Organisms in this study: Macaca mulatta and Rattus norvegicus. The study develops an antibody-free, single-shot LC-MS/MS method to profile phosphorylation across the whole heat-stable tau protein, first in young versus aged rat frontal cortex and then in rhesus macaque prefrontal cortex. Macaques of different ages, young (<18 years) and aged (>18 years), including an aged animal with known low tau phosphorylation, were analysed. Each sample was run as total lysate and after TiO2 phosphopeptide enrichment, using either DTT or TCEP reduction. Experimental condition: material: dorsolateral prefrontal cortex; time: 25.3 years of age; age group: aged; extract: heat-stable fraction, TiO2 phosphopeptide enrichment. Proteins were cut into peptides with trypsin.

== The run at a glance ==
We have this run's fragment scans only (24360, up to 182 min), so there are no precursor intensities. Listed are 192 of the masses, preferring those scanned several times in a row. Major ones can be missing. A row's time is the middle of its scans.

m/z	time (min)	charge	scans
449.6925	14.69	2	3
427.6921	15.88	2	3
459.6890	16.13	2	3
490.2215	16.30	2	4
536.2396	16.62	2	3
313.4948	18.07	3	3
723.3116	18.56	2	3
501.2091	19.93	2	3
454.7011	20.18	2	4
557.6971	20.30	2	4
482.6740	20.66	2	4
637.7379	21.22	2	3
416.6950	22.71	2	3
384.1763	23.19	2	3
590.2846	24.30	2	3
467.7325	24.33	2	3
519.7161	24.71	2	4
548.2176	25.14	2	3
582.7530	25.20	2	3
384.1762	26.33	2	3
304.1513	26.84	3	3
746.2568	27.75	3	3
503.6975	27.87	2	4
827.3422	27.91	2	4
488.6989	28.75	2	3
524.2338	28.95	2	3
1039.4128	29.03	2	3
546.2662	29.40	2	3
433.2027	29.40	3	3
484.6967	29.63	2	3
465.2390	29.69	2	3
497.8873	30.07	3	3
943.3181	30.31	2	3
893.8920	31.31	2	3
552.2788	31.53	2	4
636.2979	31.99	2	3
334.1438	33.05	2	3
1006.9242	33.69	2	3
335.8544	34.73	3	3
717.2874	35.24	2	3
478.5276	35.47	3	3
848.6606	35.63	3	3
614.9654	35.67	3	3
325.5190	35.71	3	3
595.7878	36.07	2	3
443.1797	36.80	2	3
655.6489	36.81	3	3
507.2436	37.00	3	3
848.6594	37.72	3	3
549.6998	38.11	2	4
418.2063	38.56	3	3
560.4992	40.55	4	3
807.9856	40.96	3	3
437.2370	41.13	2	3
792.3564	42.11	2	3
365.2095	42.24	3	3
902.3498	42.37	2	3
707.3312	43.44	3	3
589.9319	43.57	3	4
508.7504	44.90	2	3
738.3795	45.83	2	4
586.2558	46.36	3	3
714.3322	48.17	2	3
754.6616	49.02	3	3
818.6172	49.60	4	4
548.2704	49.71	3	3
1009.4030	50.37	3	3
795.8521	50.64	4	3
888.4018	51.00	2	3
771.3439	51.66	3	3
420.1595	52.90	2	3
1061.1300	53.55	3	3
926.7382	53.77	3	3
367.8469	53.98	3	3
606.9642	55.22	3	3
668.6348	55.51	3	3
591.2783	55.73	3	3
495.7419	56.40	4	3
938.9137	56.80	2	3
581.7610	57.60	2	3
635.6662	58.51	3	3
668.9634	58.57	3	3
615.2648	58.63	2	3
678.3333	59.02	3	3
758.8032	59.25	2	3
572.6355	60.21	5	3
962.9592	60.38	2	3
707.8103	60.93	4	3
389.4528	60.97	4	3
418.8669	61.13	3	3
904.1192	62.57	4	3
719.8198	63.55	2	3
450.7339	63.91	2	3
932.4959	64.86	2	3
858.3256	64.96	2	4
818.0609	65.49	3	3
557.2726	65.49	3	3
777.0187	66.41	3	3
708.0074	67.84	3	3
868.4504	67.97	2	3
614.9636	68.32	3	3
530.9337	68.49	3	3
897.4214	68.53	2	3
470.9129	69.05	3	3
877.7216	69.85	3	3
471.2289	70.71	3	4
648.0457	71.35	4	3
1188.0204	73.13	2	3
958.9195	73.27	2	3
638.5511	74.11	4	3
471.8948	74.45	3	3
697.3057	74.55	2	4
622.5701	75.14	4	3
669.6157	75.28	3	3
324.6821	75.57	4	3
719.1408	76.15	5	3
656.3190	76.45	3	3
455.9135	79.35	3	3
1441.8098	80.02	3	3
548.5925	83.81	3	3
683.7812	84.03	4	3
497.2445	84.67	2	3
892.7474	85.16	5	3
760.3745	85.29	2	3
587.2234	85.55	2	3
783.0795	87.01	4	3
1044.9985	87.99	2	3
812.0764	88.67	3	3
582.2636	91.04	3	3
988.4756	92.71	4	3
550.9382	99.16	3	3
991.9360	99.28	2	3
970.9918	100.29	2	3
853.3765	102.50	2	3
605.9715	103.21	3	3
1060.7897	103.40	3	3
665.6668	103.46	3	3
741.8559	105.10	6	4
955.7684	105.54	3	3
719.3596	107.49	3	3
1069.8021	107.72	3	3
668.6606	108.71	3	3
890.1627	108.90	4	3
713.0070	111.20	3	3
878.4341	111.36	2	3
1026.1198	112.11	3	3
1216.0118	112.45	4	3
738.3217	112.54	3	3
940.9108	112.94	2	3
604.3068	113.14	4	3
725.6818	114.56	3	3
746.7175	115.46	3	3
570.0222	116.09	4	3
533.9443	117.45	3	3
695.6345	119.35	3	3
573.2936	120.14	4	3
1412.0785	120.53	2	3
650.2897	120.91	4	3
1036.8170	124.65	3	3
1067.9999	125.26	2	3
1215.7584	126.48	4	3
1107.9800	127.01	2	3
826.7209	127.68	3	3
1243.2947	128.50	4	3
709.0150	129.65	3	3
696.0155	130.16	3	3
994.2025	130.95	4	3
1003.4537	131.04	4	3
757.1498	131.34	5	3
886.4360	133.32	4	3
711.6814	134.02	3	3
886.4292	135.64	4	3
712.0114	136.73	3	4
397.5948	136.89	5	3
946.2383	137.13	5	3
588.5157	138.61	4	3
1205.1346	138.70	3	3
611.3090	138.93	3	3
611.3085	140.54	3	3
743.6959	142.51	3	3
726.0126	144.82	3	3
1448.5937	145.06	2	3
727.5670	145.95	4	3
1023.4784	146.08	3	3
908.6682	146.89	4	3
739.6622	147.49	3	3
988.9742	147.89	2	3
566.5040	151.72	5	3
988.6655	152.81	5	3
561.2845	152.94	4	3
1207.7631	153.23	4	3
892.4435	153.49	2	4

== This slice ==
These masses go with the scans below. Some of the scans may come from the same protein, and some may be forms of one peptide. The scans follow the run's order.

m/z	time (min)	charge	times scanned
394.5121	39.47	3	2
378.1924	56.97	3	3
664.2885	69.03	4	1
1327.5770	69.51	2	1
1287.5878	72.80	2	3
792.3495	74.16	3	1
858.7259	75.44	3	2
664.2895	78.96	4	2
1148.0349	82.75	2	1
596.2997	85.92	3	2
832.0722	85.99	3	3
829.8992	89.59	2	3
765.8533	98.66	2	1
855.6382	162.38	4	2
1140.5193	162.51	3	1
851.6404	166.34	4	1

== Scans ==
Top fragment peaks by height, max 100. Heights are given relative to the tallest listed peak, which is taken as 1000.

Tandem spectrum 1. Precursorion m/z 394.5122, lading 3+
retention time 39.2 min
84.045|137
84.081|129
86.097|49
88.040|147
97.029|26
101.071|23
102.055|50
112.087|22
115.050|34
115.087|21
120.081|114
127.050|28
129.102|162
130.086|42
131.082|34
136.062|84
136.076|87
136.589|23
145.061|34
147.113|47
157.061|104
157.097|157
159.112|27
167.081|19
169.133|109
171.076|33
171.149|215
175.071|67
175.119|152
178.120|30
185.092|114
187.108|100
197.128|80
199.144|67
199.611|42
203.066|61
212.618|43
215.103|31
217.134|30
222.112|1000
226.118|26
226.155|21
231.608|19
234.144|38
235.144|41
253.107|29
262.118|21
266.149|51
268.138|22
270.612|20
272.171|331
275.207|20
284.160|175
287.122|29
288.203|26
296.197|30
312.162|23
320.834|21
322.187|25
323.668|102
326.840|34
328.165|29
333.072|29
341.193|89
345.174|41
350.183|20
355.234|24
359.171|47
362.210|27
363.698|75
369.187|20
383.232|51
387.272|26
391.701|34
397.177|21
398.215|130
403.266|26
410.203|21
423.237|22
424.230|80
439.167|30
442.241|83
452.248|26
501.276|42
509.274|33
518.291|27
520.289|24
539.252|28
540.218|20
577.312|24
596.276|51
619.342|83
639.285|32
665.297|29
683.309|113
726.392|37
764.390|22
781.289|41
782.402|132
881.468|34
Proposed sequence: SPVVSGDTS[Phospho]PR
Assignment confidence: 0.98
From: Microtubule-associated protein tau (MAPT, P57786)
Identified fragments:
m/z 88.040: immonium D
m/z 112.087: immonium R-NH3
m/z 136.589: y2++
m/z 157.097: a2
m/z 167.081: b2-H2O
m/z 175.119: y1
m/z 185.092: b2
m/z 266.149: b3-H2O
m/z 270.612: y4++
m/z 272.171: y2
m/z 284.160: b3
m/z 296.197: internal PVV
m/z 341.193: y3-H3PO4
m/z 355.234: a4
m/z 383.232: b4
m/z 439.167: y3
m/z 442.241: y4-H3PO4
m/z 452.248: b5-H2O
m/z 509.274: b6-H2O
m/z 540.218: y4
m/z 781.289: y7-H2O

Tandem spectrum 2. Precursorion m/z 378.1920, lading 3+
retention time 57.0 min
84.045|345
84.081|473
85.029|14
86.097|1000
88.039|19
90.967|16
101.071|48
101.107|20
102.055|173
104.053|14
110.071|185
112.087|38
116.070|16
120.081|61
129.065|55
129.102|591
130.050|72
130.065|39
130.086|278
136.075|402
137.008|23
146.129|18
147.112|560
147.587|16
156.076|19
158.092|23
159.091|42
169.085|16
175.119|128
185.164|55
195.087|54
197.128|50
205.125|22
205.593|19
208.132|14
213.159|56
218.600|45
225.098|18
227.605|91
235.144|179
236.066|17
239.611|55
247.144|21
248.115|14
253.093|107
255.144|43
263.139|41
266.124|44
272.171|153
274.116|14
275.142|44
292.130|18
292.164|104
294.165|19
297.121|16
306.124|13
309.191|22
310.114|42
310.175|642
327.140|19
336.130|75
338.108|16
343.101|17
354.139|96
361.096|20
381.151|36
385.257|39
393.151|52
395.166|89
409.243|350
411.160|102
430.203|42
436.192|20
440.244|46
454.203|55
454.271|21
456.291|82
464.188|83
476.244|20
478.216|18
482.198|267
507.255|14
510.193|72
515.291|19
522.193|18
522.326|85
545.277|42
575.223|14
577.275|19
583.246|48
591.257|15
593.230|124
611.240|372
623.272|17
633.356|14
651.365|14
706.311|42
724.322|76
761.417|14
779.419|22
Proposed sequence: TDHGAEIVYK
Assignment confidence: 0.99
From: Microtubule-associated protein tau (MAPT, P57786)
Identified fragments:
m/z 84.045: immonium E-H2O
m/z 84.081: immonium K-NH3
m/z 86.097: immonium L/I
m/z 88.039: immonium D
m/z 101.071: internal GA-CO
m/z 101.107: immonium K
m/z 102.055: immonium E
m/z 110.071: immonium H
m/z 129.065: internal GA
m/z 129.102: y1-H2O
m/z 130.086: y1-NH3
m/z 136.075: immonium Y
m/z 147.112: y1
m/z 185.164: internal IV-CO
m/z 195.087: internal HG
m/z 205.125: y3++
m/z 213.159: internal IV
m/z 225.098: internal DH-CO
m/z 235.144: internal VY-CO
m/z 253.093: internal DH
m/z 263.139: internal VY
m/z 266.124: internal HGA
m/z 292.164: y2-H2O
m/z 297.121: b6-H2O++
m/z 306.124: b6++
m/z 310.114: internal DHG
m/z 310.175: y2
m/z 336.130: b3-H2O
m/z 354.139: b3
m/z 381.151: internal DHGA
m/z 393.151: b4-H2O
m/z 395.166: internal HGAE
m/z 409.243: y3
m/z 411.160: b4
m/z 454.203: a5
m/z 464.188: b5-H2O
m/z 482.198: b5
m/z 507.255: y9-H2O++
m/z 522.326: y4
m/z 583.246: a6
m/z 593.230: b6-H2O
m/z 611.240: b6
m/z 633.356: y5-H2O
m/z 651.365: y5
m/z 706.311: b7-H2O
m/z 724.322: b7
m/z 761.417: y7-H2O
m/z 779.419: y7

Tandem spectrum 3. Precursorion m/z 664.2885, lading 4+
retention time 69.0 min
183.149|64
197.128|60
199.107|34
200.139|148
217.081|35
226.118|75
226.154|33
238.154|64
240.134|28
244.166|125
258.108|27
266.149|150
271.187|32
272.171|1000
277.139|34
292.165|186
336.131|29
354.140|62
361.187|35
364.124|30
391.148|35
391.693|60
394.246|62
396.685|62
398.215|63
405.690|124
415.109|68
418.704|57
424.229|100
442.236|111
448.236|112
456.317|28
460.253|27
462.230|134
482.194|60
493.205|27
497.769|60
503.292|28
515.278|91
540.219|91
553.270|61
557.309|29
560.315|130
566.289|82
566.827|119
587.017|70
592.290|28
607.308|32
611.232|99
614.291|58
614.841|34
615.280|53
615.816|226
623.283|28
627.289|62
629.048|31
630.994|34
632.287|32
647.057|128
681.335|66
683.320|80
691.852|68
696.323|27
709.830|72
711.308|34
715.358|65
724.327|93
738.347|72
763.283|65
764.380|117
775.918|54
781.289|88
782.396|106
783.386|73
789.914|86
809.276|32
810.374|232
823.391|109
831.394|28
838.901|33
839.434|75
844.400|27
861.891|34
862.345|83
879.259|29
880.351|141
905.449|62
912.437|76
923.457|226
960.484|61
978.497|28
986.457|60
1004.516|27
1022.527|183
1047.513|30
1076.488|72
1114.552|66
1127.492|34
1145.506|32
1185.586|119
Proposed sequence: AKTDHGAEIVYKS[Phospho]PVVS[Phospho]GDTS[Phospho]PR
Assignment confidence: 0.95
From: Microtubule-associated protein tau (MAPT, P57786)
Identified fragments:
m/z 197.128: internal PV
m/z 200.139: b2
m/z 217.081: internal TD
m/z 258.108: internal GAE
m/z 272.171: y2
m/z 277.139: b5++
m/z 292.165: internal YK
m/z 336.131: internal TDH-H2O
m/z 354.140: internal TDH
m/z 364.124: internal S[Phospho]PV
m/z 391.148: y7-H3PO4++
m/z 396.685: b8-H2O++
m/z 405.690: b8++
m/z 442.236: y4-H3PO4
m/z 462.230: b9++
m/z 540.219: y4
m/z 553.270: b5
m/z 592.290: b6-H2O
m/z 614.291: y6-H3PO4
m/z 681.335: b7
m/z 691.852: b13-H3PO4++
m/z 781.289: y7-H3PO4
m/z 789.914: b15-H3PO4++
m/z 810.374: b8
m/z 838.901: b15++
m/z 879.259: y7
m/z 880.351: y8-H3PO4
m/z 905.449: b9-H2O
m/z 923.457: b9
m/z 1004.516: b10-H2O
m/z 1022.527: b10
m/z 1076.488: y10-H3PO4
m/z 1185.586: b11

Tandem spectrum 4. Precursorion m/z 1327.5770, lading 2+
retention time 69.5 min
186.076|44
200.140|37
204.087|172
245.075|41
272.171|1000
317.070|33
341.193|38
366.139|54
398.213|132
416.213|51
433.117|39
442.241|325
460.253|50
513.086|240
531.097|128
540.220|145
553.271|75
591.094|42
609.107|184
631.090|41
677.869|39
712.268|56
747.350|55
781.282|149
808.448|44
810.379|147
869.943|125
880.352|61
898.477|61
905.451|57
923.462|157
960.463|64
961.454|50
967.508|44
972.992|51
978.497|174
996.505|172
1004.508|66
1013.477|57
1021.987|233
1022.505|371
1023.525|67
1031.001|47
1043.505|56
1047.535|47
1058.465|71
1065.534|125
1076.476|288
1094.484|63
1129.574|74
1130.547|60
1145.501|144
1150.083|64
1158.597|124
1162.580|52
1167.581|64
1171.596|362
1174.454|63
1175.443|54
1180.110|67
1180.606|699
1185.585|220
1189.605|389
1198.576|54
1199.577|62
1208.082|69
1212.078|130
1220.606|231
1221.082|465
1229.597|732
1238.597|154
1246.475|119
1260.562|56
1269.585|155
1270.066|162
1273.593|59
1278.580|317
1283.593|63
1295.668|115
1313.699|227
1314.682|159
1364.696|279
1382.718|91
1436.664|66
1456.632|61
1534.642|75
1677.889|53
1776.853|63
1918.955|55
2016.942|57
Same neutral mass as scan 3, at another charge and at about the same time. The peaks in common include that scan's b2, b5, b8, b9, b11, y2 and y4.
Proposed sequence: AKTDHGAEIVYKS[Phospho]PVVS[Phospho]GDTS[Phospho]PR
Assignment confidence: 0.98
From: Microtubule-associated protein tau (MAPT, P57786)
Identified fragments:
m/z 200.140: b2
m/z 272.171: y2
m/z 341.193: y3-H3PO4
m/z 416.213: b4
m/z 442.241: y4-H3PO4
m/z 540.220: y4
m/z 553.271: b5
m/z 712.268: y6
m/z 781.282: y7-H3PO4
m/z 810.379: b8
m/z 880.352: y8-H3PO4
m/z 905.451: b9-H2O
m/z 923.462: b9
m/z 1004.508: b10-H2O
m/z 1076.476: y10-H3PO4
m/z 1167.581: b11-H2O
m/z 1174.454: y10
m/z 1185.585: b11
m/z 1278.580: parent-H3PO4++
m/z 1295.668: b12-H2O
m/z 1313.699: b12
m/z 1382.718: b13-H3PO4
m/z 1534.642: y13-H3PO4
m/z 1677.889: b16-H3PO4
m/z 2016.942: b19-H3PO4

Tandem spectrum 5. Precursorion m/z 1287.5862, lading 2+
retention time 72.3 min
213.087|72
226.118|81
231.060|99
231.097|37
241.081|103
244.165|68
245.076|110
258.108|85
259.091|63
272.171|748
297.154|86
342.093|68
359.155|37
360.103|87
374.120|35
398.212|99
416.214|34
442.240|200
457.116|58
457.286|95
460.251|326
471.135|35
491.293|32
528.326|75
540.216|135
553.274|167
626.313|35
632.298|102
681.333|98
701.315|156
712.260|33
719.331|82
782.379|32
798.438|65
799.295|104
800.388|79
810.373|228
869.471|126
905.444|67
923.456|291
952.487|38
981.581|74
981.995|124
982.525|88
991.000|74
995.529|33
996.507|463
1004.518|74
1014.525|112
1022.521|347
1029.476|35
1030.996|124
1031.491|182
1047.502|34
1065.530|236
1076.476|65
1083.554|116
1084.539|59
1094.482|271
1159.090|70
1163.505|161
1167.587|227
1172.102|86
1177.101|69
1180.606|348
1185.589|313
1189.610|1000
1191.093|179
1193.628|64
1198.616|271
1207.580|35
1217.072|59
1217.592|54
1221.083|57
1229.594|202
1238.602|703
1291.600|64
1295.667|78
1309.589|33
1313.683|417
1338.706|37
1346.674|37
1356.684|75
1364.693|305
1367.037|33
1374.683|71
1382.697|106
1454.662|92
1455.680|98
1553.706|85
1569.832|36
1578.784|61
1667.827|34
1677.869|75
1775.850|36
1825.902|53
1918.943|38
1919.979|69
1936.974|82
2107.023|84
Against scan 3, this peptide measures about 79.97 Da lighter. Shared peaks include scan 3's b5, b7, b8, b9, b10, b11, y2 and y4. Moved by the same mass: that scan's y7 to 799.295.
Proposed sequence: AKTDHGAEIVYKS[Phospho]PVVSGDTS[Phospho]PR
Assignment confidence: 0.95
From: Microtubule-associated protein tau (MAPT, P57786)
Identified fragments:
m/z 258.108: internal GAE
m/z 272.171: y2
m/z 359.155: internal VSGD
m/z 416.214: b4
m/z 442.240: y4-H3PO4
m/z 540.216: y4
m/z 553.274: b5
m/z 681.333: b7
m/z 701.315: y7-H3PO4
m/z 712.260: y6
m/z 782.379: a8
m/z 799.295: y7
m/z 800.388: y8-H3PO4
m/z 810.373: b8
m/z 905.444: b9-H2O
m/z 923.456: b9
m/z 996.507: y10-H3PO4
m/z 1004.518: b10-H2O
m/z 1022.521: b10
m/z 1030.996: y19-H3PO4++
m/z 1031.491: y19-H3PO4++ iso1
m/z 1076.476: y10-H2O
m/z 1094.482: y10
m/z 1163.505: y11-H3PO4
m/z 1167.587: b11-H2O
m/z 1185.589: b11
m/z 1238.602: parent-H3PO4++
m/z 1291.600: y12-H3PO4
m/z 1295.667: b12-H2O
m/z 1313.683: b12
m/z 1382.697: b13-H3PO4
m/z 1454.662: y13-H3PO4
m/z 1775.850: b16
m/z 1936.974: b19-H3PO4

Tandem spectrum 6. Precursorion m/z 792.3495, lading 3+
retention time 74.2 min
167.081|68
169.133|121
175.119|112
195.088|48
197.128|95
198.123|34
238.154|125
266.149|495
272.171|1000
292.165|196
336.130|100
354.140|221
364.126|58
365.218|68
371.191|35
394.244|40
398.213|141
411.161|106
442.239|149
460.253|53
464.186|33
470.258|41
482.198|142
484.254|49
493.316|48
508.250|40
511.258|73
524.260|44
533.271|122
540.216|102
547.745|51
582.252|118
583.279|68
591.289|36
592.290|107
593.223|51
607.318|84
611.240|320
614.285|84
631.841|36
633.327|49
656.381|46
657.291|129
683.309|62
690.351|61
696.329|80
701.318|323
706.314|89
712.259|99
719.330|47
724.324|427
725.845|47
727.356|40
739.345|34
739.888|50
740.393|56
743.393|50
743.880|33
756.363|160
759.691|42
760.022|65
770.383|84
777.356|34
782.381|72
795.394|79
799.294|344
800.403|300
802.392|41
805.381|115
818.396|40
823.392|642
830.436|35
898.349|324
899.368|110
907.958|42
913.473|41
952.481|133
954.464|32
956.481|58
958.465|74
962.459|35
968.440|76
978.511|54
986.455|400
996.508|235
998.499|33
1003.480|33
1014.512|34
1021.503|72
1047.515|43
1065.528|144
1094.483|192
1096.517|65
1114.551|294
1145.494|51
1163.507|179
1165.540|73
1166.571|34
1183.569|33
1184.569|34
Relative to scan 5, this peptide measures about 199.13 Da lighter. Shared peaks include scan 5's y2, y4, y6, y7 and y10. Shifted by that mass: that scan's b5 to 354.140 (b3 here), b7 to 482.198 (b5 here), b8 to 611.240 (b6 here), b9 to 724.324 (b7 here), b10 to 823.392 (b8 here).
Proposed sequence: TDHGAEIVYKS[Phospho]PVVSGDTS[Phospho]PR
Assignment confidence: 0.95
From: Microtubule-associated protein tau (MAPT, P57786)
Identified fragments:
m/z 169.133: internal PV-CO
m/z 175.119: y1
m/z 195.088: internal HG
m/z 197.128: internal PV
m/z 272.171: y2
m/z 292.165: internal YK
m/z 336.130: b3-H2O
m/z 354.140: b3
m/z 364.126: internal S[Phospho]PV
m/z 371.191: internal GAEI
m/z 411.161: b4
m/z 442.239: y4-H3PO4
m/z 464.186: b5-H2O
m/z 482.198: b5
m/z 540.216: y4
m/z 547.745: y10++
m/z 582.252: y11-H3PO4++
m/z 592.290: b11-H3PO4++
m/z 611.240: b6
m/z 614.285: y6-H3PO4
m/z 690.351: b13-H3PO4++
m/z 696.329: a7
m/z 701.318: y7-H3PO4
m/z 706.314: b7-H2O
m/z 712.259: y6
m/z 724.324: b7
m/z 739.888: b14-H3PO4++
m/z 740.393: b14-H3PO4++ iso1
m/z 759.691: parent-H3PO4+++
m/z 760.022: parent-H3PO4+++ iso1
m/z 795.394: a8
m/z 799.294: y7
m/z 805.381: b8-H2O
m/z 823.392: b8
m/z 958.465: a9
m/z 962.459: y18-H3PO4++
m/z 968.440: b9-H2O
m/z 986.455: b9
m/z 996.508: y10-H3PO4
m/z 1094.483: y10
m/z 1114.551: b10
m/z 1163.507: y11-H3PO4
m/z 1183.569: b11-H3PO4
m/z 1184.569: b11-H3PO4 iso1

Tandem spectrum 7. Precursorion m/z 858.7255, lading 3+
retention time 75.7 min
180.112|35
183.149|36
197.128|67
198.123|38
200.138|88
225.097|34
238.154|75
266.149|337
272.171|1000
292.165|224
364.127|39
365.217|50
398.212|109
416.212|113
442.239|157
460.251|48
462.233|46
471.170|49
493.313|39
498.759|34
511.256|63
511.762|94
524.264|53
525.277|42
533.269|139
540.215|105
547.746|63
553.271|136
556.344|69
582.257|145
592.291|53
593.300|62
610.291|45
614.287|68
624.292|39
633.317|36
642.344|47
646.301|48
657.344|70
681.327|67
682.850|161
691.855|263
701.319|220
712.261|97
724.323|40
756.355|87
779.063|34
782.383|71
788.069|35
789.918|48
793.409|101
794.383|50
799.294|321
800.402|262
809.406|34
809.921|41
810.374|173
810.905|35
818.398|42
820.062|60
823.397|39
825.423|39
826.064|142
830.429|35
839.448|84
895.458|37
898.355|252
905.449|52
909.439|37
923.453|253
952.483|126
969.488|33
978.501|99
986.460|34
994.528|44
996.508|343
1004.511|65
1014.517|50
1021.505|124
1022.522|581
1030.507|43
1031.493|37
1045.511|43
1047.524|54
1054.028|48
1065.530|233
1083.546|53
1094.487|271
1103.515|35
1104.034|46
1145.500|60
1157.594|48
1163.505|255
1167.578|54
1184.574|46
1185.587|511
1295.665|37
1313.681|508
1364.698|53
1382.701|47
The same neutral mass as scan 5, in a different charge state, but 3 min later. The peaks in common include that scan's b10, b11, b12, y2, y4, y6, y7 and y10.
Proposed sequence: AKTDHGAEIVYKS[Phospho]PVVSGDTS[Phospho]PR
Assignment confidence: 0.95
From: Microtubule-associated protein tau (MAPT, P57786)
Identified fragments:
m/z 197.128: internal PV
m/z 200.138: b2
m/z 272.171: y2
m/z 292.165: internal YK
m/z 364.127: internal S[Phospho]PV
m/z 416.212: b4
m/z 442.239: y4-H3PO4
m/z 462.233: b9++
m/z 498.759: y10-H3PO4++
m/z 511.762: b10++
m/z 525.277: a5
m/z 540.215: y4
m/z 547.746: y10++
m/z 553.271: b5
m/z 582.257: y11-H3PO4++
m/z 593.300: b11++
m/z 610.291: b6
m/z 614.287: y6-H3PO4
m/z 646.301: y12-H3PO4++
m/z 657.344: b12++
m/z 681.327: b7
m/z 691.855: b13-H3PO4++
m/z 701.319: y7-H3PO4
m/z 712.261: y6
m/z 789.918: b15-H3PO4++
m/z 799.294: y7
m/z 810.374: b8
m/z 826.064: parent-H3PO4+++
m/z 839.448: b16-H3PO4++
m/z 895.458: a9
m/z 898.355: y8
m/z 905.449: b9-H2O
m/z 923.453: b9
m/z 994.528: a10
m/z 996.508: y10-H3PO4
m/z 1004.511: b10-H2O
m/z 1022.522: b10
m/z 1094.487: y10
m/z 1157.594: a11
m/z 1163.505: y11-H3PO4
m/z 1167.578: b11-H2O
m/z 1185.587: b11
m/z 1295.665: b12-H2O
m/z 1313.681: b12
m/z 1382.701: b13-H3PO4

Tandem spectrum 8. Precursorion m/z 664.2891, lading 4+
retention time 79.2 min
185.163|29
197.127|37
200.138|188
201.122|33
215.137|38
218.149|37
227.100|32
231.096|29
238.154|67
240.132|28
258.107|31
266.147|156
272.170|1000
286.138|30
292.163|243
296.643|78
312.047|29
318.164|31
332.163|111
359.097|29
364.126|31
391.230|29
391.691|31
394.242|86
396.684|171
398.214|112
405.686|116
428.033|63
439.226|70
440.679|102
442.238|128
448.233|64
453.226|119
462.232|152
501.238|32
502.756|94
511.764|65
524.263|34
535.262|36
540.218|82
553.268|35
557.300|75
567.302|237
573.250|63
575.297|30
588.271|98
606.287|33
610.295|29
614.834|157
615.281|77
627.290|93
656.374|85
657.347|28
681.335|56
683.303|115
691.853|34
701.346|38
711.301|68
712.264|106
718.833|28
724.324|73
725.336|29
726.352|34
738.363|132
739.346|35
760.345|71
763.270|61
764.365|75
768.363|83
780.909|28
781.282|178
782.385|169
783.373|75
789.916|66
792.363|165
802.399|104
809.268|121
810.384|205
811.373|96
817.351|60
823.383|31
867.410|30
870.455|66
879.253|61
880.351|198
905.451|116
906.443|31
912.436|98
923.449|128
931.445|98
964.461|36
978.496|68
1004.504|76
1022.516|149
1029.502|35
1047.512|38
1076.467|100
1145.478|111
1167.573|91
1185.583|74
Same precursor as scan 3, but 10 min later. Recurring here: that scan's b8++, b9, b9++, b10, b11, y2, y4 and y7.
Proposed sequence: AKTDHGAEIVYKS[Phospho]PVVS[Phospho]GDTS[Phospho]PR
Assignment confidence: 0.95
From: Microtubule-associated protein tau (MAPT, P57786)
Identified fragments:
m/z 197.127: internal PV
m/z 200.138: b2
m/z 258.107: internal GAE
m/z 272.170: y2
m/z 292.163: internal YK
m/z 296.643: b6-H2O++
m/z 332.163: b7-H2O++
m/z 364.126: internal S[Phospho]PV
m/z 391.230: internal VYK
m/z 396.684: b8-H2O++
m/z 405.686: b8++
m/z 440.679: y8-H3PO4++
m/z 442.238: y4-H3PO4
m/z 453.226: b9-H2O++
m/z 462.232: b9++
m/z 502.756: b10-H2O++
m/z 511.764: b10++
m/z 535.262: b5-H2O
m/z 540.218: y4
m/z 553.268: b5
m/z 610.295: b6
m/z 657.347: b12++
m/z 681.335: b7
m/z 691.853: b13-H3PO4++
m/z 712.264: y6
m/z 781.282: y7-H3PO4
m/z 789.916: b15-H3PO4++
m/z 792.363: b8-H2O
m/z 810.384: b8
m/z 817.351: y14-H3PO4++
m/z 879.253: y7
m/z 880.351: y8-H3PO4
m/z 905.451: b9-H2O
m/z 906.443: b9-NH3
m/z 923.449: b9
m/z 1004.504: b10-H2O
m/z 1022.516: b10
m/z 1076.467: y10-H3PO4
m/z 1167.573: b11-H2O
m/z 1185.583: b11

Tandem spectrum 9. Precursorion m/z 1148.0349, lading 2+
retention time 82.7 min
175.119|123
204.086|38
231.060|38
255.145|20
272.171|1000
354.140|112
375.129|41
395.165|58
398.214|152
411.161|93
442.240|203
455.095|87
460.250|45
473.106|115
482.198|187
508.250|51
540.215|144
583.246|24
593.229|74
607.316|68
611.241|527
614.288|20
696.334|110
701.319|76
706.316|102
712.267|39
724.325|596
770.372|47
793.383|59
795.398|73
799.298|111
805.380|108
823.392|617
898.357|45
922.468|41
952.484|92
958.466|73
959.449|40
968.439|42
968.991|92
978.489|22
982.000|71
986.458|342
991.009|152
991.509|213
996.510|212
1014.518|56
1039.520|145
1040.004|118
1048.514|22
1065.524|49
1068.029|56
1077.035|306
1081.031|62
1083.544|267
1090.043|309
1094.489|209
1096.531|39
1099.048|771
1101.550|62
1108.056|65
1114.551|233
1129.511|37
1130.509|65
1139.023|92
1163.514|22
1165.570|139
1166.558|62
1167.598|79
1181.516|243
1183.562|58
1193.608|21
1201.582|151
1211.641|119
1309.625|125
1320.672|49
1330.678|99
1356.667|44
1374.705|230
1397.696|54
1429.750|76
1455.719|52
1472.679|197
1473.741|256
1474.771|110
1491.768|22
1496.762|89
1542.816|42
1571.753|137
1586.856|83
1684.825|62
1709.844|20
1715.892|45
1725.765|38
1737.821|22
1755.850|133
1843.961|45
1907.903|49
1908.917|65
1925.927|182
Relative to scan 6, this peptide measures about 79.97 Da lighter. Shared peaks include that scan's b9, b10, y1, y2, y4, y6, y7 and y10.
Proposed sequence: TDHGAEIVYKSPVVSGDTS[Phospho]PR
Assignment confidence: 0.98
From: Microtubule-associated protein tau (MAPT, P57786)
Identified fragments:
m/z 175.119: y1
m/z 255.145: y2-NH3
m/z 272.171: y2
m/z 354.140: b3
m/z 395.165: internal HGAE
m/z 411.161: b4
m/z 442.240: y4-H3PO4
m/z 482.198: b5
m/z 540.215: y4
m/z 583.246: a6
m/z 593.229: b6-H2O
m/z 611.241: b6
m/z 614.288: y6-H3PO4
m/z 696.334: a7
m/z 701.319: y7-H3PO4
m/z 706.316: b7-H2O
m/z 712.267: y6
m/z 724.325: b7
m/z 795.398: a8
m/z 799.298: y7
m/z 805.380: b8-H2O
m/z 823.392: b8
m/z 898.357: y8
m/z 958.466: a9
m/z 968.439: b9-H2O
m/z 986.458: b9
m/z 991.009: y19-H3PO4++
m/z 991.509: y19-H3PO4++ iso1
m/z 996.510: y10-H3PO4
m/z 1040.004: y19++
m/z 1048.514: y20-H3PO4++
m/z 1083.544: y11-H3PO4
m/z 1094.489: y10
m/z 1096.531: b10-H2O
m/z 1099.048: parent-H3PO4++
m/z 1114.551: b10
m/z 1139.023: parent-H2O++
m/z 1163.514: y11-H2O
m/z 1181.516: y11
m/z 1183.562: b11-H2O
m/z 1201.582: b11
m/z 1211.641: y12-H3PO4
m/z 1374.705: y13-H3PO4
m/z 1397.696: b13
m/z 1472.679: y13
m/z 1496.762: b14
m/z 1571.753: y14
m/z 1586.856: y15-H3PO4
m/z 1684.825: y15
m/z 1715.892: y16-H3PO4
m/z 1755.850: b17
m/z 1843.961: y18-H3PO4
m/z 1925.927: b19-H3PO4

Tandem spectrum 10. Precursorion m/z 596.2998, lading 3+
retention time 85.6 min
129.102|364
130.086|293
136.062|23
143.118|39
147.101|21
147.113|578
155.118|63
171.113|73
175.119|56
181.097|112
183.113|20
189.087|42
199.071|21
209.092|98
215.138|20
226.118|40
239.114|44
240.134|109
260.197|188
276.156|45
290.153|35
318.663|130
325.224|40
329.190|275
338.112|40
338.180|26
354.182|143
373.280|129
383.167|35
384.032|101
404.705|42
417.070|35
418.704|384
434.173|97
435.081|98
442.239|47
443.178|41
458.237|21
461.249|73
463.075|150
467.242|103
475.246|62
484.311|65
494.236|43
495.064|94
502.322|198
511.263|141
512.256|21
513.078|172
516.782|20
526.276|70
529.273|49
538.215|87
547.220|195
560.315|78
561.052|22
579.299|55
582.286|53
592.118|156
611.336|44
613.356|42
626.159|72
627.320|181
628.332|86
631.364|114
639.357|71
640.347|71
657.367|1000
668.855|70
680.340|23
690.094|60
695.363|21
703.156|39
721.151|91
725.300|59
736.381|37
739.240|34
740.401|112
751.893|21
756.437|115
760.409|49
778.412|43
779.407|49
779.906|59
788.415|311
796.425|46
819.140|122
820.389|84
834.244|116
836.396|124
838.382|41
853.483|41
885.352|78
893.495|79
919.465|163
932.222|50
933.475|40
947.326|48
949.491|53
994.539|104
Proposed sequence: IGS[Phospho]LDNITHVPGGGNKK
Assignment confidence: 0.99
From: Microtubule-associated protein tau (MAPT, P57786)
Identified fragments:
m/z 129.102: y1-H2O
m/z 130.086: y1-NH3
m/z 143.118: a2
m/z 147.113: y1
m/z 171.113: b2
m/z 240.134: b3-H3PO4
m/z 329.190: y7++
m/z 338.112: b3
m/z 338.180: internal THV
m/z 383.167: internal PGGGN
m/z 467.242: b9-H3PO4++
m/z 511.263: internal PGGGNK
m/z 516.782: b10-H3PO4++
m/z 560.315: y6
m/z 582.286: b6-H3PO4
m/z 611.336: y12++
m/z 640.347: y7-NH3
m/z 657.367: y7
m/z 668.855: y13++
m/z 756.437: y8
m/z 788.415: y16-H3PO4++
m/z 796.425: b8-H3PO4
m/z 893.495: y9
m/z 933.475: b9-H3PO4
m/z 994.539: y10

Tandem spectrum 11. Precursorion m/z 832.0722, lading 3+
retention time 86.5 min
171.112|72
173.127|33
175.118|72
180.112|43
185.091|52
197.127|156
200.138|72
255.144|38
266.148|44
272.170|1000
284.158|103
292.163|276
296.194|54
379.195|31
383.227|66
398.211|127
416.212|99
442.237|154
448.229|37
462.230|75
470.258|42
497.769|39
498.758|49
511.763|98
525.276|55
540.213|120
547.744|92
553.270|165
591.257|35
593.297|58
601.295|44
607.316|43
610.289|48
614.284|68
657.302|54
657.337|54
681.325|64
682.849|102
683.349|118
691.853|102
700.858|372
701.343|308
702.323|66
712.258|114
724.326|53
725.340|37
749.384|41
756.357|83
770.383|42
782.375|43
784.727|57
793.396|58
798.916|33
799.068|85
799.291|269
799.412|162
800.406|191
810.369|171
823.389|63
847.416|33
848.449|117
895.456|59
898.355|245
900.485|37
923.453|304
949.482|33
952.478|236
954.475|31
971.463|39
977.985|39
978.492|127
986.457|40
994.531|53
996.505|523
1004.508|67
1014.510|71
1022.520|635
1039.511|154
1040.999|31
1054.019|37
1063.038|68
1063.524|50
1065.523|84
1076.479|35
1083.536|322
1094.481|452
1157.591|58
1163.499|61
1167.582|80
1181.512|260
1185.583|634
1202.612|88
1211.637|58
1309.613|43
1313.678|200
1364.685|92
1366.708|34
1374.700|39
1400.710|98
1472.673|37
Compared with scan 7, this peptide measures about 79.96 Da lighter. The peaks in common include scan 7's b12++, y2, y4, y6, y7, y8, y10 and y10++.
Proposed sequence: AKTDHGAEIVYKSPVVSGDTS[Phospho]PR
Assignment confidence: 0.95
From: Microtubule-associated protein tau (MAPT, P57786)
Identified fragments:
m/z 175.118: y1
m/z 185.091: internal SP
m/z 197.127: internal PV
m/z 200.138: b2
m/z 255.144: y2-NH3
m/z 272.170: y2
m/z 284.158: b3-NH3
m/z 292.163: internal YK
m/z 296.194: internal PVV
m/z 379.195: internal YKS
m/z 383.227: internal SPVV
m/z 416.212: b4
m/z 442.237: y4-H3PO4
m/z 462.230: b9++
m/z 498.758: y10-H3PO4++
m/z 511.763: b10++
m/z 525.276: a5
m/z 540.213: y4
m/z 547.744: y10++
m/z 553.270: b5
m/z 591.257: y11++
m/z 593.297: b11++
m/z 610.289: b6
m/z 614.284: y6-H3PO4
m/z 657.337: b12++
m/z 681.325: b7
m/z 691.853: b13-H2O++
m/z 700.858: b13++
m/z 712.258: y6
m/z 749.384: b14++
m/z 782.375: a8
m/z 798.916: b15++
m/z 799.291: y7
m/z 799.412: parent-H3PO4+++
m/z 810.369: b8
m/z 848.449: b16++
m/z 895.456: a9
m/z 898.355: y8
m/z 923.453: b9
m/z 971.463: y18++
m/z 977.985: b19++
m/z 994.531: a10
m/z 996.505: y10-H3PO4
m/z 1004.508: b10-H2O
m/z 1022.520: b10
m/z 1076.479: y10-H2O
m/z 1083.536: y11-H3PO4
m/z 1094.481: y10
m/z 1157.591: a11
m/z 1163.499: y11-H2O
m/z 1167.582: b11-H2O
m/z 1181.512: y11
m/z 1185.583: b11
m/z 1211.637: y12-H3PO4
m/z 1309.613: y12
m/z 1313.678: b12
m/z 1374.700: y13-H3PO4
m/z 1400.710: b13
m/z 1472.673: y13

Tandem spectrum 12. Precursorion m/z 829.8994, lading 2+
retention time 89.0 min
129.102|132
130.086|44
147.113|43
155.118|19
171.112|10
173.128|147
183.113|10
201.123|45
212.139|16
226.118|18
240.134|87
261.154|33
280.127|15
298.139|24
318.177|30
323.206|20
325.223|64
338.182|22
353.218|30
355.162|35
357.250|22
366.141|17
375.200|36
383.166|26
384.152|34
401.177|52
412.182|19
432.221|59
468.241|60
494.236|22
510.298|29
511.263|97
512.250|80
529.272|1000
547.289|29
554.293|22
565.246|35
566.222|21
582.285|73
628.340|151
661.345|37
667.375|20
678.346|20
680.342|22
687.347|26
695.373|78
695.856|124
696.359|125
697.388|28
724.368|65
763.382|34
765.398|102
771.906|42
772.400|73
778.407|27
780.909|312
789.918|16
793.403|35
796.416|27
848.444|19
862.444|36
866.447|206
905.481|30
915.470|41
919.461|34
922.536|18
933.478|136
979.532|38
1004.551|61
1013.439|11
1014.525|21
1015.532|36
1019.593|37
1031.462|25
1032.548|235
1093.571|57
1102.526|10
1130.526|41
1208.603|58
Against scan 10, the neutral mass is about 128.09 Da lighter. The peaks in common include scan 10's b2 and y1. Moved by the same mass: that scan's y6 to 432.221 (y5 here), y7 to 529.272 (y6 here), y8 to 628.340 (y7 here), y9 to 765.398 (y8 here), y10 to 866.447 (y9 here).
Proposed sequence: IGS[Phospho]LDNITHVPGGGNK
Assignment confidence: 0.99
From: Microtubule-associated protein tau (MAPT, P57786)
Identified fragments:
m/z 129.102: y1-H2O
m/z 130.086: y1-NH3
m/z 147.113: y1
m/z 171.112: b2
m/z 240.134: b3-H3PO4
m/z 261.154: y2
m/z 318.177: y3
m/z 338.182: internal THV
m/z 353.218: b4-H3PO4
m/z 375.200: y4
m/z 383.166: internal PGGGN
m/z 432.221: y5
m/z 468.241: b5-H3PO4
m/z 512.250: y6-NH3
m/z 529.272: y6
m/z 547.289: y11++
m/z 566.222: b5
m/z 582.285: b6-H3PO4
m/z 628.340: y7
m/z 661.345: y13++
m/z 695.373: b7-H3PO4
m/z 695.856: y14-H3PO4++
m/z 696.359: y14-H3PO4++ iso1
m/z 724.368: y15-H3PO4++
m/z 765.398: y8
m/z 780.909: parent-H3PO4++
m/z 796.416: b8-H3PO4
m/z 848.444: y9-H2O
m/z 866.447: y9
m/z 933.478: b9-H3PO4
m/z 979.532: y10
m/z 1013.439: b9-H2O
m/z 1031.462: b9
m/z 1032.548: b10-H3PO4
m/z 1093.571: y11
m/z 1102.526: a10
m/z 1130.526: b10
m/z 1208.603: y12

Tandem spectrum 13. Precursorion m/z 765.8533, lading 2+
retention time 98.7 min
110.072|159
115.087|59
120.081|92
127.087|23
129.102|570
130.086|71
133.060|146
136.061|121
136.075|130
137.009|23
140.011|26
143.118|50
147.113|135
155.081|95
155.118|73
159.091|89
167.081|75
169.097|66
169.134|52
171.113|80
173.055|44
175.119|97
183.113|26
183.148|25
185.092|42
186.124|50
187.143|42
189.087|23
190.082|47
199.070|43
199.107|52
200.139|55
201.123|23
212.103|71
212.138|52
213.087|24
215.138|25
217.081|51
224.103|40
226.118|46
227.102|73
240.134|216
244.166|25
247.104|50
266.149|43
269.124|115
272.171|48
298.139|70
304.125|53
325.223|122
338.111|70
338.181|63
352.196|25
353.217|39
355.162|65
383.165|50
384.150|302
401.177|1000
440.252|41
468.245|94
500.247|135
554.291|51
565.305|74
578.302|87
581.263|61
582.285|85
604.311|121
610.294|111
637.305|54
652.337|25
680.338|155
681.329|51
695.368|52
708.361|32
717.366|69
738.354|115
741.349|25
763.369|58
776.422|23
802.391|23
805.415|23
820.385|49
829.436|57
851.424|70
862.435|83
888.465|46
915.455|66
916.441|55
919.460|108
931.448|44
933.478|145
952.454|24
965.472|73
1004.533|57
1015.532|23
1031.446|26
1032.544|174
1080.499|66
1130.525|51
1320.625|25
Against scan 12, this peptide measures about 128.09 Da lighter. The peaks in common include that scan's b2, b9 and b10. Moved by the same mass: scan 12's y2 to 133.060 (y1 here), y3 to 190.082 (y2 here), y4 to 247.104 (y3 here), y5 to 304.125 (y4 here), y6 to 401.177 (y5 here).
Proposed sequence: IGS[Phospho]LDNITHVPGGGN
Assignment confidence: 0.99
From: Microtubule-associated protein tau (MAPT, P57786)
Identified fragments:
m/z 110.072: immonium H
m/z 127.087: internal PG-CO
m/z 133.060: y1
m/z 143.118: a2
m/z 155.081: internal PG
m/z 171.113: b2
m/z 173.055: y2-NH3
m/z 187.143: internal IT-CO
m/z 190.082: y2
m/z 212.103: internal PGG
m/z 215.138: internal IT
m/z 240.134: b3-H3PO4
m/z 247.104: y3
m/z 269.124: internal PGGG
m/z 304.125: y4
m/z 338.111: b3
m/z 338.181: internal THV
m/z 352.196: internal ITH
m/z 353.217: b4-H3PO4
m/z 384.150: y5-NH3
m/z 401.177: y5
m/z 468.245: b5-H3PO4
m/z 500.247: y6
m/z 565.305: b11-H3PO4++
m/z 582.285: b6-H3PO4
m/z 637.305: y7
m/z 695.368: b7-H3PO4
m/z 738.354: y8
m/z 851.424: y9
m/z 933.478: b9-H3PO4
m/z 965.472: y10
m/z 1031.446: b9
m/z 1032.544: b10-H3PO4
m/z 1080.499: y11
m/z 1130.525: b10

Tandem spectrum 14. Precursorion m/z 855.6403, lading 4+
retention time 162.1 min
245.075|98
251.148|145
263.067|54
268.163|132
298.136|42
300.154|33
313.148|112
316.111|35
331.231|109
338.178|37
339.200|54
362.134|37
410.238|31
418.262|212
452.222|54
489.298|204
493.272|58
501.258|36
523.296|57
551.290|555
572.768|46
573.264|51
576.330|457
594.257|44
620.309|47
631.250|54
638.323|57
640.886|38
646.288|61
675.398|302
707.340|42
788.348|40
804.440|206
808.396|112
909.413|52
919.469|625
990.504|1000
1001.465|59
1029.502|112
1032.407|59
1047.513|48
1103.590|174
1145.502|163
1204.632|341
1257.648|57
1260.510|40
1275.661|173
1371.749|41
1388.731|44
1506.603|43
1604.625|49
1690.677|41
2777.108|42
Proposed sequence: HLSNVSS[Phospho]TGS[Phospho]IDM[Oxidation]VDSPQLATLADEVSASLAK
Assignment confidence: 0.40
Could also be: HLSNVSS[Phospho]TGSIDM[Oxidation]VDS[Phospho]PQLATLADEVSASLAK, 0.20; HLSNVSST[Phospho]GS[Phospho]IDM[Oxidation]VDSPQLATLADEVSASLAK, 0.15; HLSNVSS[Phospho]T[Phospho]GSIDM[Oxidation]VDSPQLATLADEVSASLAK, 0.10
From: Microtubule-associated protein tau (MAPT, P57786)
Identified fragments (top candidate):
m/z 245.075: internal DE
m/z 251.148: b2
m/z 263.067: internal DM[Oxidation]
m/z 300.154: internal LAD
m/z 313.148: internal SPQ
m/z 316.111: internal ADE
m/z 331.231: y3
m/z 338.178: b3
m/z 339.200: internal PQL
m/z 362.134: internal DM[Oxidation]V
m/z 410.238: internal PQLA
m/z 418.262: y4
m/z 452.222: b4
m/z 489.298: y5
m/z 523.296: a5
m/z 551.290: b5
m/z 576.330: y6
m/z 620.309: b6-H2O
m/z 638.323: b6
m/z 675.398: y7
m/z 707.340: b7-H3PO4
m/z 804.440: y8
m/z 808.396: b8-H3PO4
m/z 919.469: y9
m/z 990.504: y10
m/z 1032.407: b10-H3PO4
m/z 1103.590: y11
m/z 1145.502: b11-H3PO4
m/z 1204.632: y12
m/z 1257.648: y13-H2O
m/z 1260.510: b12-H3PO4
m/z 1275.661: y13
m/z 1506.603: b14-H3PO4

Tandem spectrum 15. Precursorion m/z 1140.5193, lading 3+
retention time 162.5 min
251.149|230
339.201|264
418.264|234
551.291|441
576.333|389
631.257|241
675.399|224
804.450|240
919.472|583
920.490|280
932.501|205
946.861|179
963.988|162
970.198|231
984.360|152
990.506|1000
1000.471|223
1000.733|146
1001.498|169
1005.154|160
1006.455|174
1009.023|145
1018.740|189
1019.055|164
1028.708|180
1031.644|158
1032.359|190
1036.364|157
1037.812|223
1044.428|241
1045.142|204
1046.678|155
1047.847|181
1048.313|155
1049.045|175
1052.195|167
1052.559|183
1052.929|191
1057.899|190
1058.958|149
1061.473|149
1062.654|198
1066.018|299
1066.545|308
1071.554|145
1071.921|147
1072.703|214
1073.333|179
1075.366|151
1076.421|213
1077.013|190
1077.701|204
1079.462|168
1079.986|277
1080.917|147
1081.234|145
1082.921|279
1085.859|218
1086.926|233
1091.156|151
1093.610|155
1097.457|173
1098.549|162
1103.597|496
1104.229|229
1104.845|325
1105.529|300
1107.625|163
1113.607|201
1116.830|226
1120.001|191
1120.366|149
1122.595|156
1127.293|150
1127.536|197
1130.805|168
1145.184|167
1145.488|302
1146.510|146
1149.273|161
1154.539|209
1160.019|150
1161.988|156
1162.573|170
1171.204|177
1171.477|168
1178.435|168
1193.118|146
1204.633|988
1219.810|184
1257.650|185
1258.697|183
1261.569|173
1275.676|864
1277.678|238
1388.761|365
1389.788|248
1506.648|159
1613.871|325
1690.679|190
Proposed sequence: HLSNVSS[Phospho]TGSIDM[Oxidation]VDS[Phospho]PQLATLADEVSASLAK
Assignment confidence: 0.15
Could also be: HLSNVSS[Phospho]TGS[Phospho]IDM[Oxidation]VDSPQLATLADEVSASLAK, 0.10; HLSNVS[Phospho]STGSIDM[Oxidation]VDS[Phospho]PQLATLADEVSASLAK, 0.10; HLSNVS[Phospho]STGS[Phospho]IDM[Oxidation]VDSPQLATLADEVSASLAK, 0.10
From: Microtubule-associated protein tau (MAPT, P57786), if the peptide is right
Identified fragments (top candidate):
m/z 251.149: b2
m/z 339.201: internal PQL
m/z 418.264: y4
m/z 551.291: b5
m/z 576.333: y6
m/z 631.257: b12-NH3++
m/z 675.399: y7
m/z 804.450: y8
m/z 919.472: y9
m/z 990.506: y10
m/z 1103.597: y11
m/z 1120.001: y21-H2O++
m/z 1145.488: b11-H2O
m/z 1204.633: y12
m/z 1257.650: y13-H2O
m/z 1275.676: y13
m/z 1388.761: y14
m/z 1613.871: y16

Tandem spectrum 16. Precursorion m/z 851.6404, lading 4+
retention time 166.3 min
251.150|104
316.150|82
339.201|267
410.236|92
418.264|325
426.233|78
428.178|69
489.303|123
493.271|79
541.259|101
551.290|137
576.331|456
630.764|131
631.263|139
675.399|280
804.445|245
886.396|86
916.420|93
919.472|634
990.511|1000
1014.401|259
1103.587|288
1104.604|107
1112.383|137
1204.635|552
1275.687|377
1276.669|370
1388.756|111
Proposed sequence: HLSNVS[Phospho]S[Phospho]TGSIDMVDSPQLATLADEVSASLAK
Assignment confidence: 0.15
Could also be: HLS[Phospho]NVSS[Phospho]TGSIDMVDSPQLATLADEVSASLAK, 0.10; HLSNVSS[Phospho]T[Phospho]GSIDMVDSPQLATLADEVSASLAK, 0.10; HLS[Phospho]NVS[Phospho]STGSIDMVDSPQLATLADEVSASLAK, 0.10
From: Microtubule-associated protein tau (MAPT, P57786), if the peptide is right
Identified fragments (top candidate):
m/z 251.150: b2
m/z 316.150: internal SID
m/z 339.201: internal PQL
m/z 410.236: internal PQLA
m/z 418.264: y4
m/z 426.233: internal SPQL
m/z 428.178: internal DSPQ
m/z 489.303: y5
m/z 551.290: b5
m/z 576.331: y6
m/z 630.764: b12-H3PO4++
m/z 631.263: b12-H3PO4++ iso1
m/z 675.399: y7
m/z 804.445: y8
m/z 919.472: y9
m/z 990.511: y10
m/z 1103.587: y11
m/z 1112.383: b10-H2O
m/z 1204.635: y12
m/z 1275.687: y13
m/z 1388.756: y14

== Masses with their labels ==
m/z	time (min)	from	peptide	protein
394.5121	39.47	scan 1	SPVVSGDTS[Phospho]PR	MAPT
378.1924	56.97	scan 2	TDHGAEIVYK	MAPT
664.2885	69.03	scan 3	AKTDHGAEIVYKS[Phospho]PVVS[Phospho]GDTS[Phospho]PR	MAPT
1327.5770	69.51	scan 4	AKTDHGAEIVYKS[Phospho]PVVS[Phospho]GDTS[Phospho]PR	MAPT
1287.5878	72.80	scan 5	AKTDHGAEIVYKS[Phospho]PVVSGDTS[Phospho]PR	MAPT
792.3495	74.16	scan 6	TDHGAEIVYKS[Phospho]PVVSGDTS[Phospho]PR	MAPT
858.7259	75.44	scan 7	AKTDHGAEIVYKS[Phospho]PVVSGDTS[Phospho]PR	MAPT
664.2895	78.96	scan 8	AKTDHGAEIVYKS[Phospho]PVVS[Phospho]GDTS[Phospho]PR	MAPT
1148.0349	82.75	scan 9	TDHGAEIVYKSPVVSGDTS[Phospho]PR	MAPT
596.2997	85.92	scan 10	IGS[Phospho]LDNITHVPGGGNKK	MAPT
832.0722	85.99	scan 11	AKTDHGAEIVYKSPVVSGDTS[Phospho]PR	MAPT
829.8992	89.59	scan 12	IGS[Phospho]LDNITHVPGGGNK	MAPT
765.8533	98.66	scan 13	IGS[Phospho]LDNITHVPGGGN	MAPT
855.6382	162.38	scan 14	HLSNVSS[Phospho]TGS[Phospho]IDM[Oxidation]VDSPQLATLADEVSASLAK (site uncertain)	MAPT
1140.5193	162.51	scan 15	HLSNVSS[Phospho]TGSIDM[Oxidation]VDS[Phospho]PQLATLADEVSASLAK (only a guess)	MAPT, if the peptide is right
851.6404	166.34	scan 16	HLSNVS[Phospho]S[Phospho]TGSIDMVDSPQLATLADEVSASLAK (only a guess)	MAPT, if the peptide is right

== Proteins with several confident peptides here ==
- Scans 1, 2, 3, 4, 5, 6, 7, 8, 9, 10, 11, 12, 13 and 14: 8 peptides of Microtubule-associated protein tau (MAPT, P57786). These scans cover residues 372-388 and 402-456 of its 459 residues. Scans 15 and 16 may belong here too.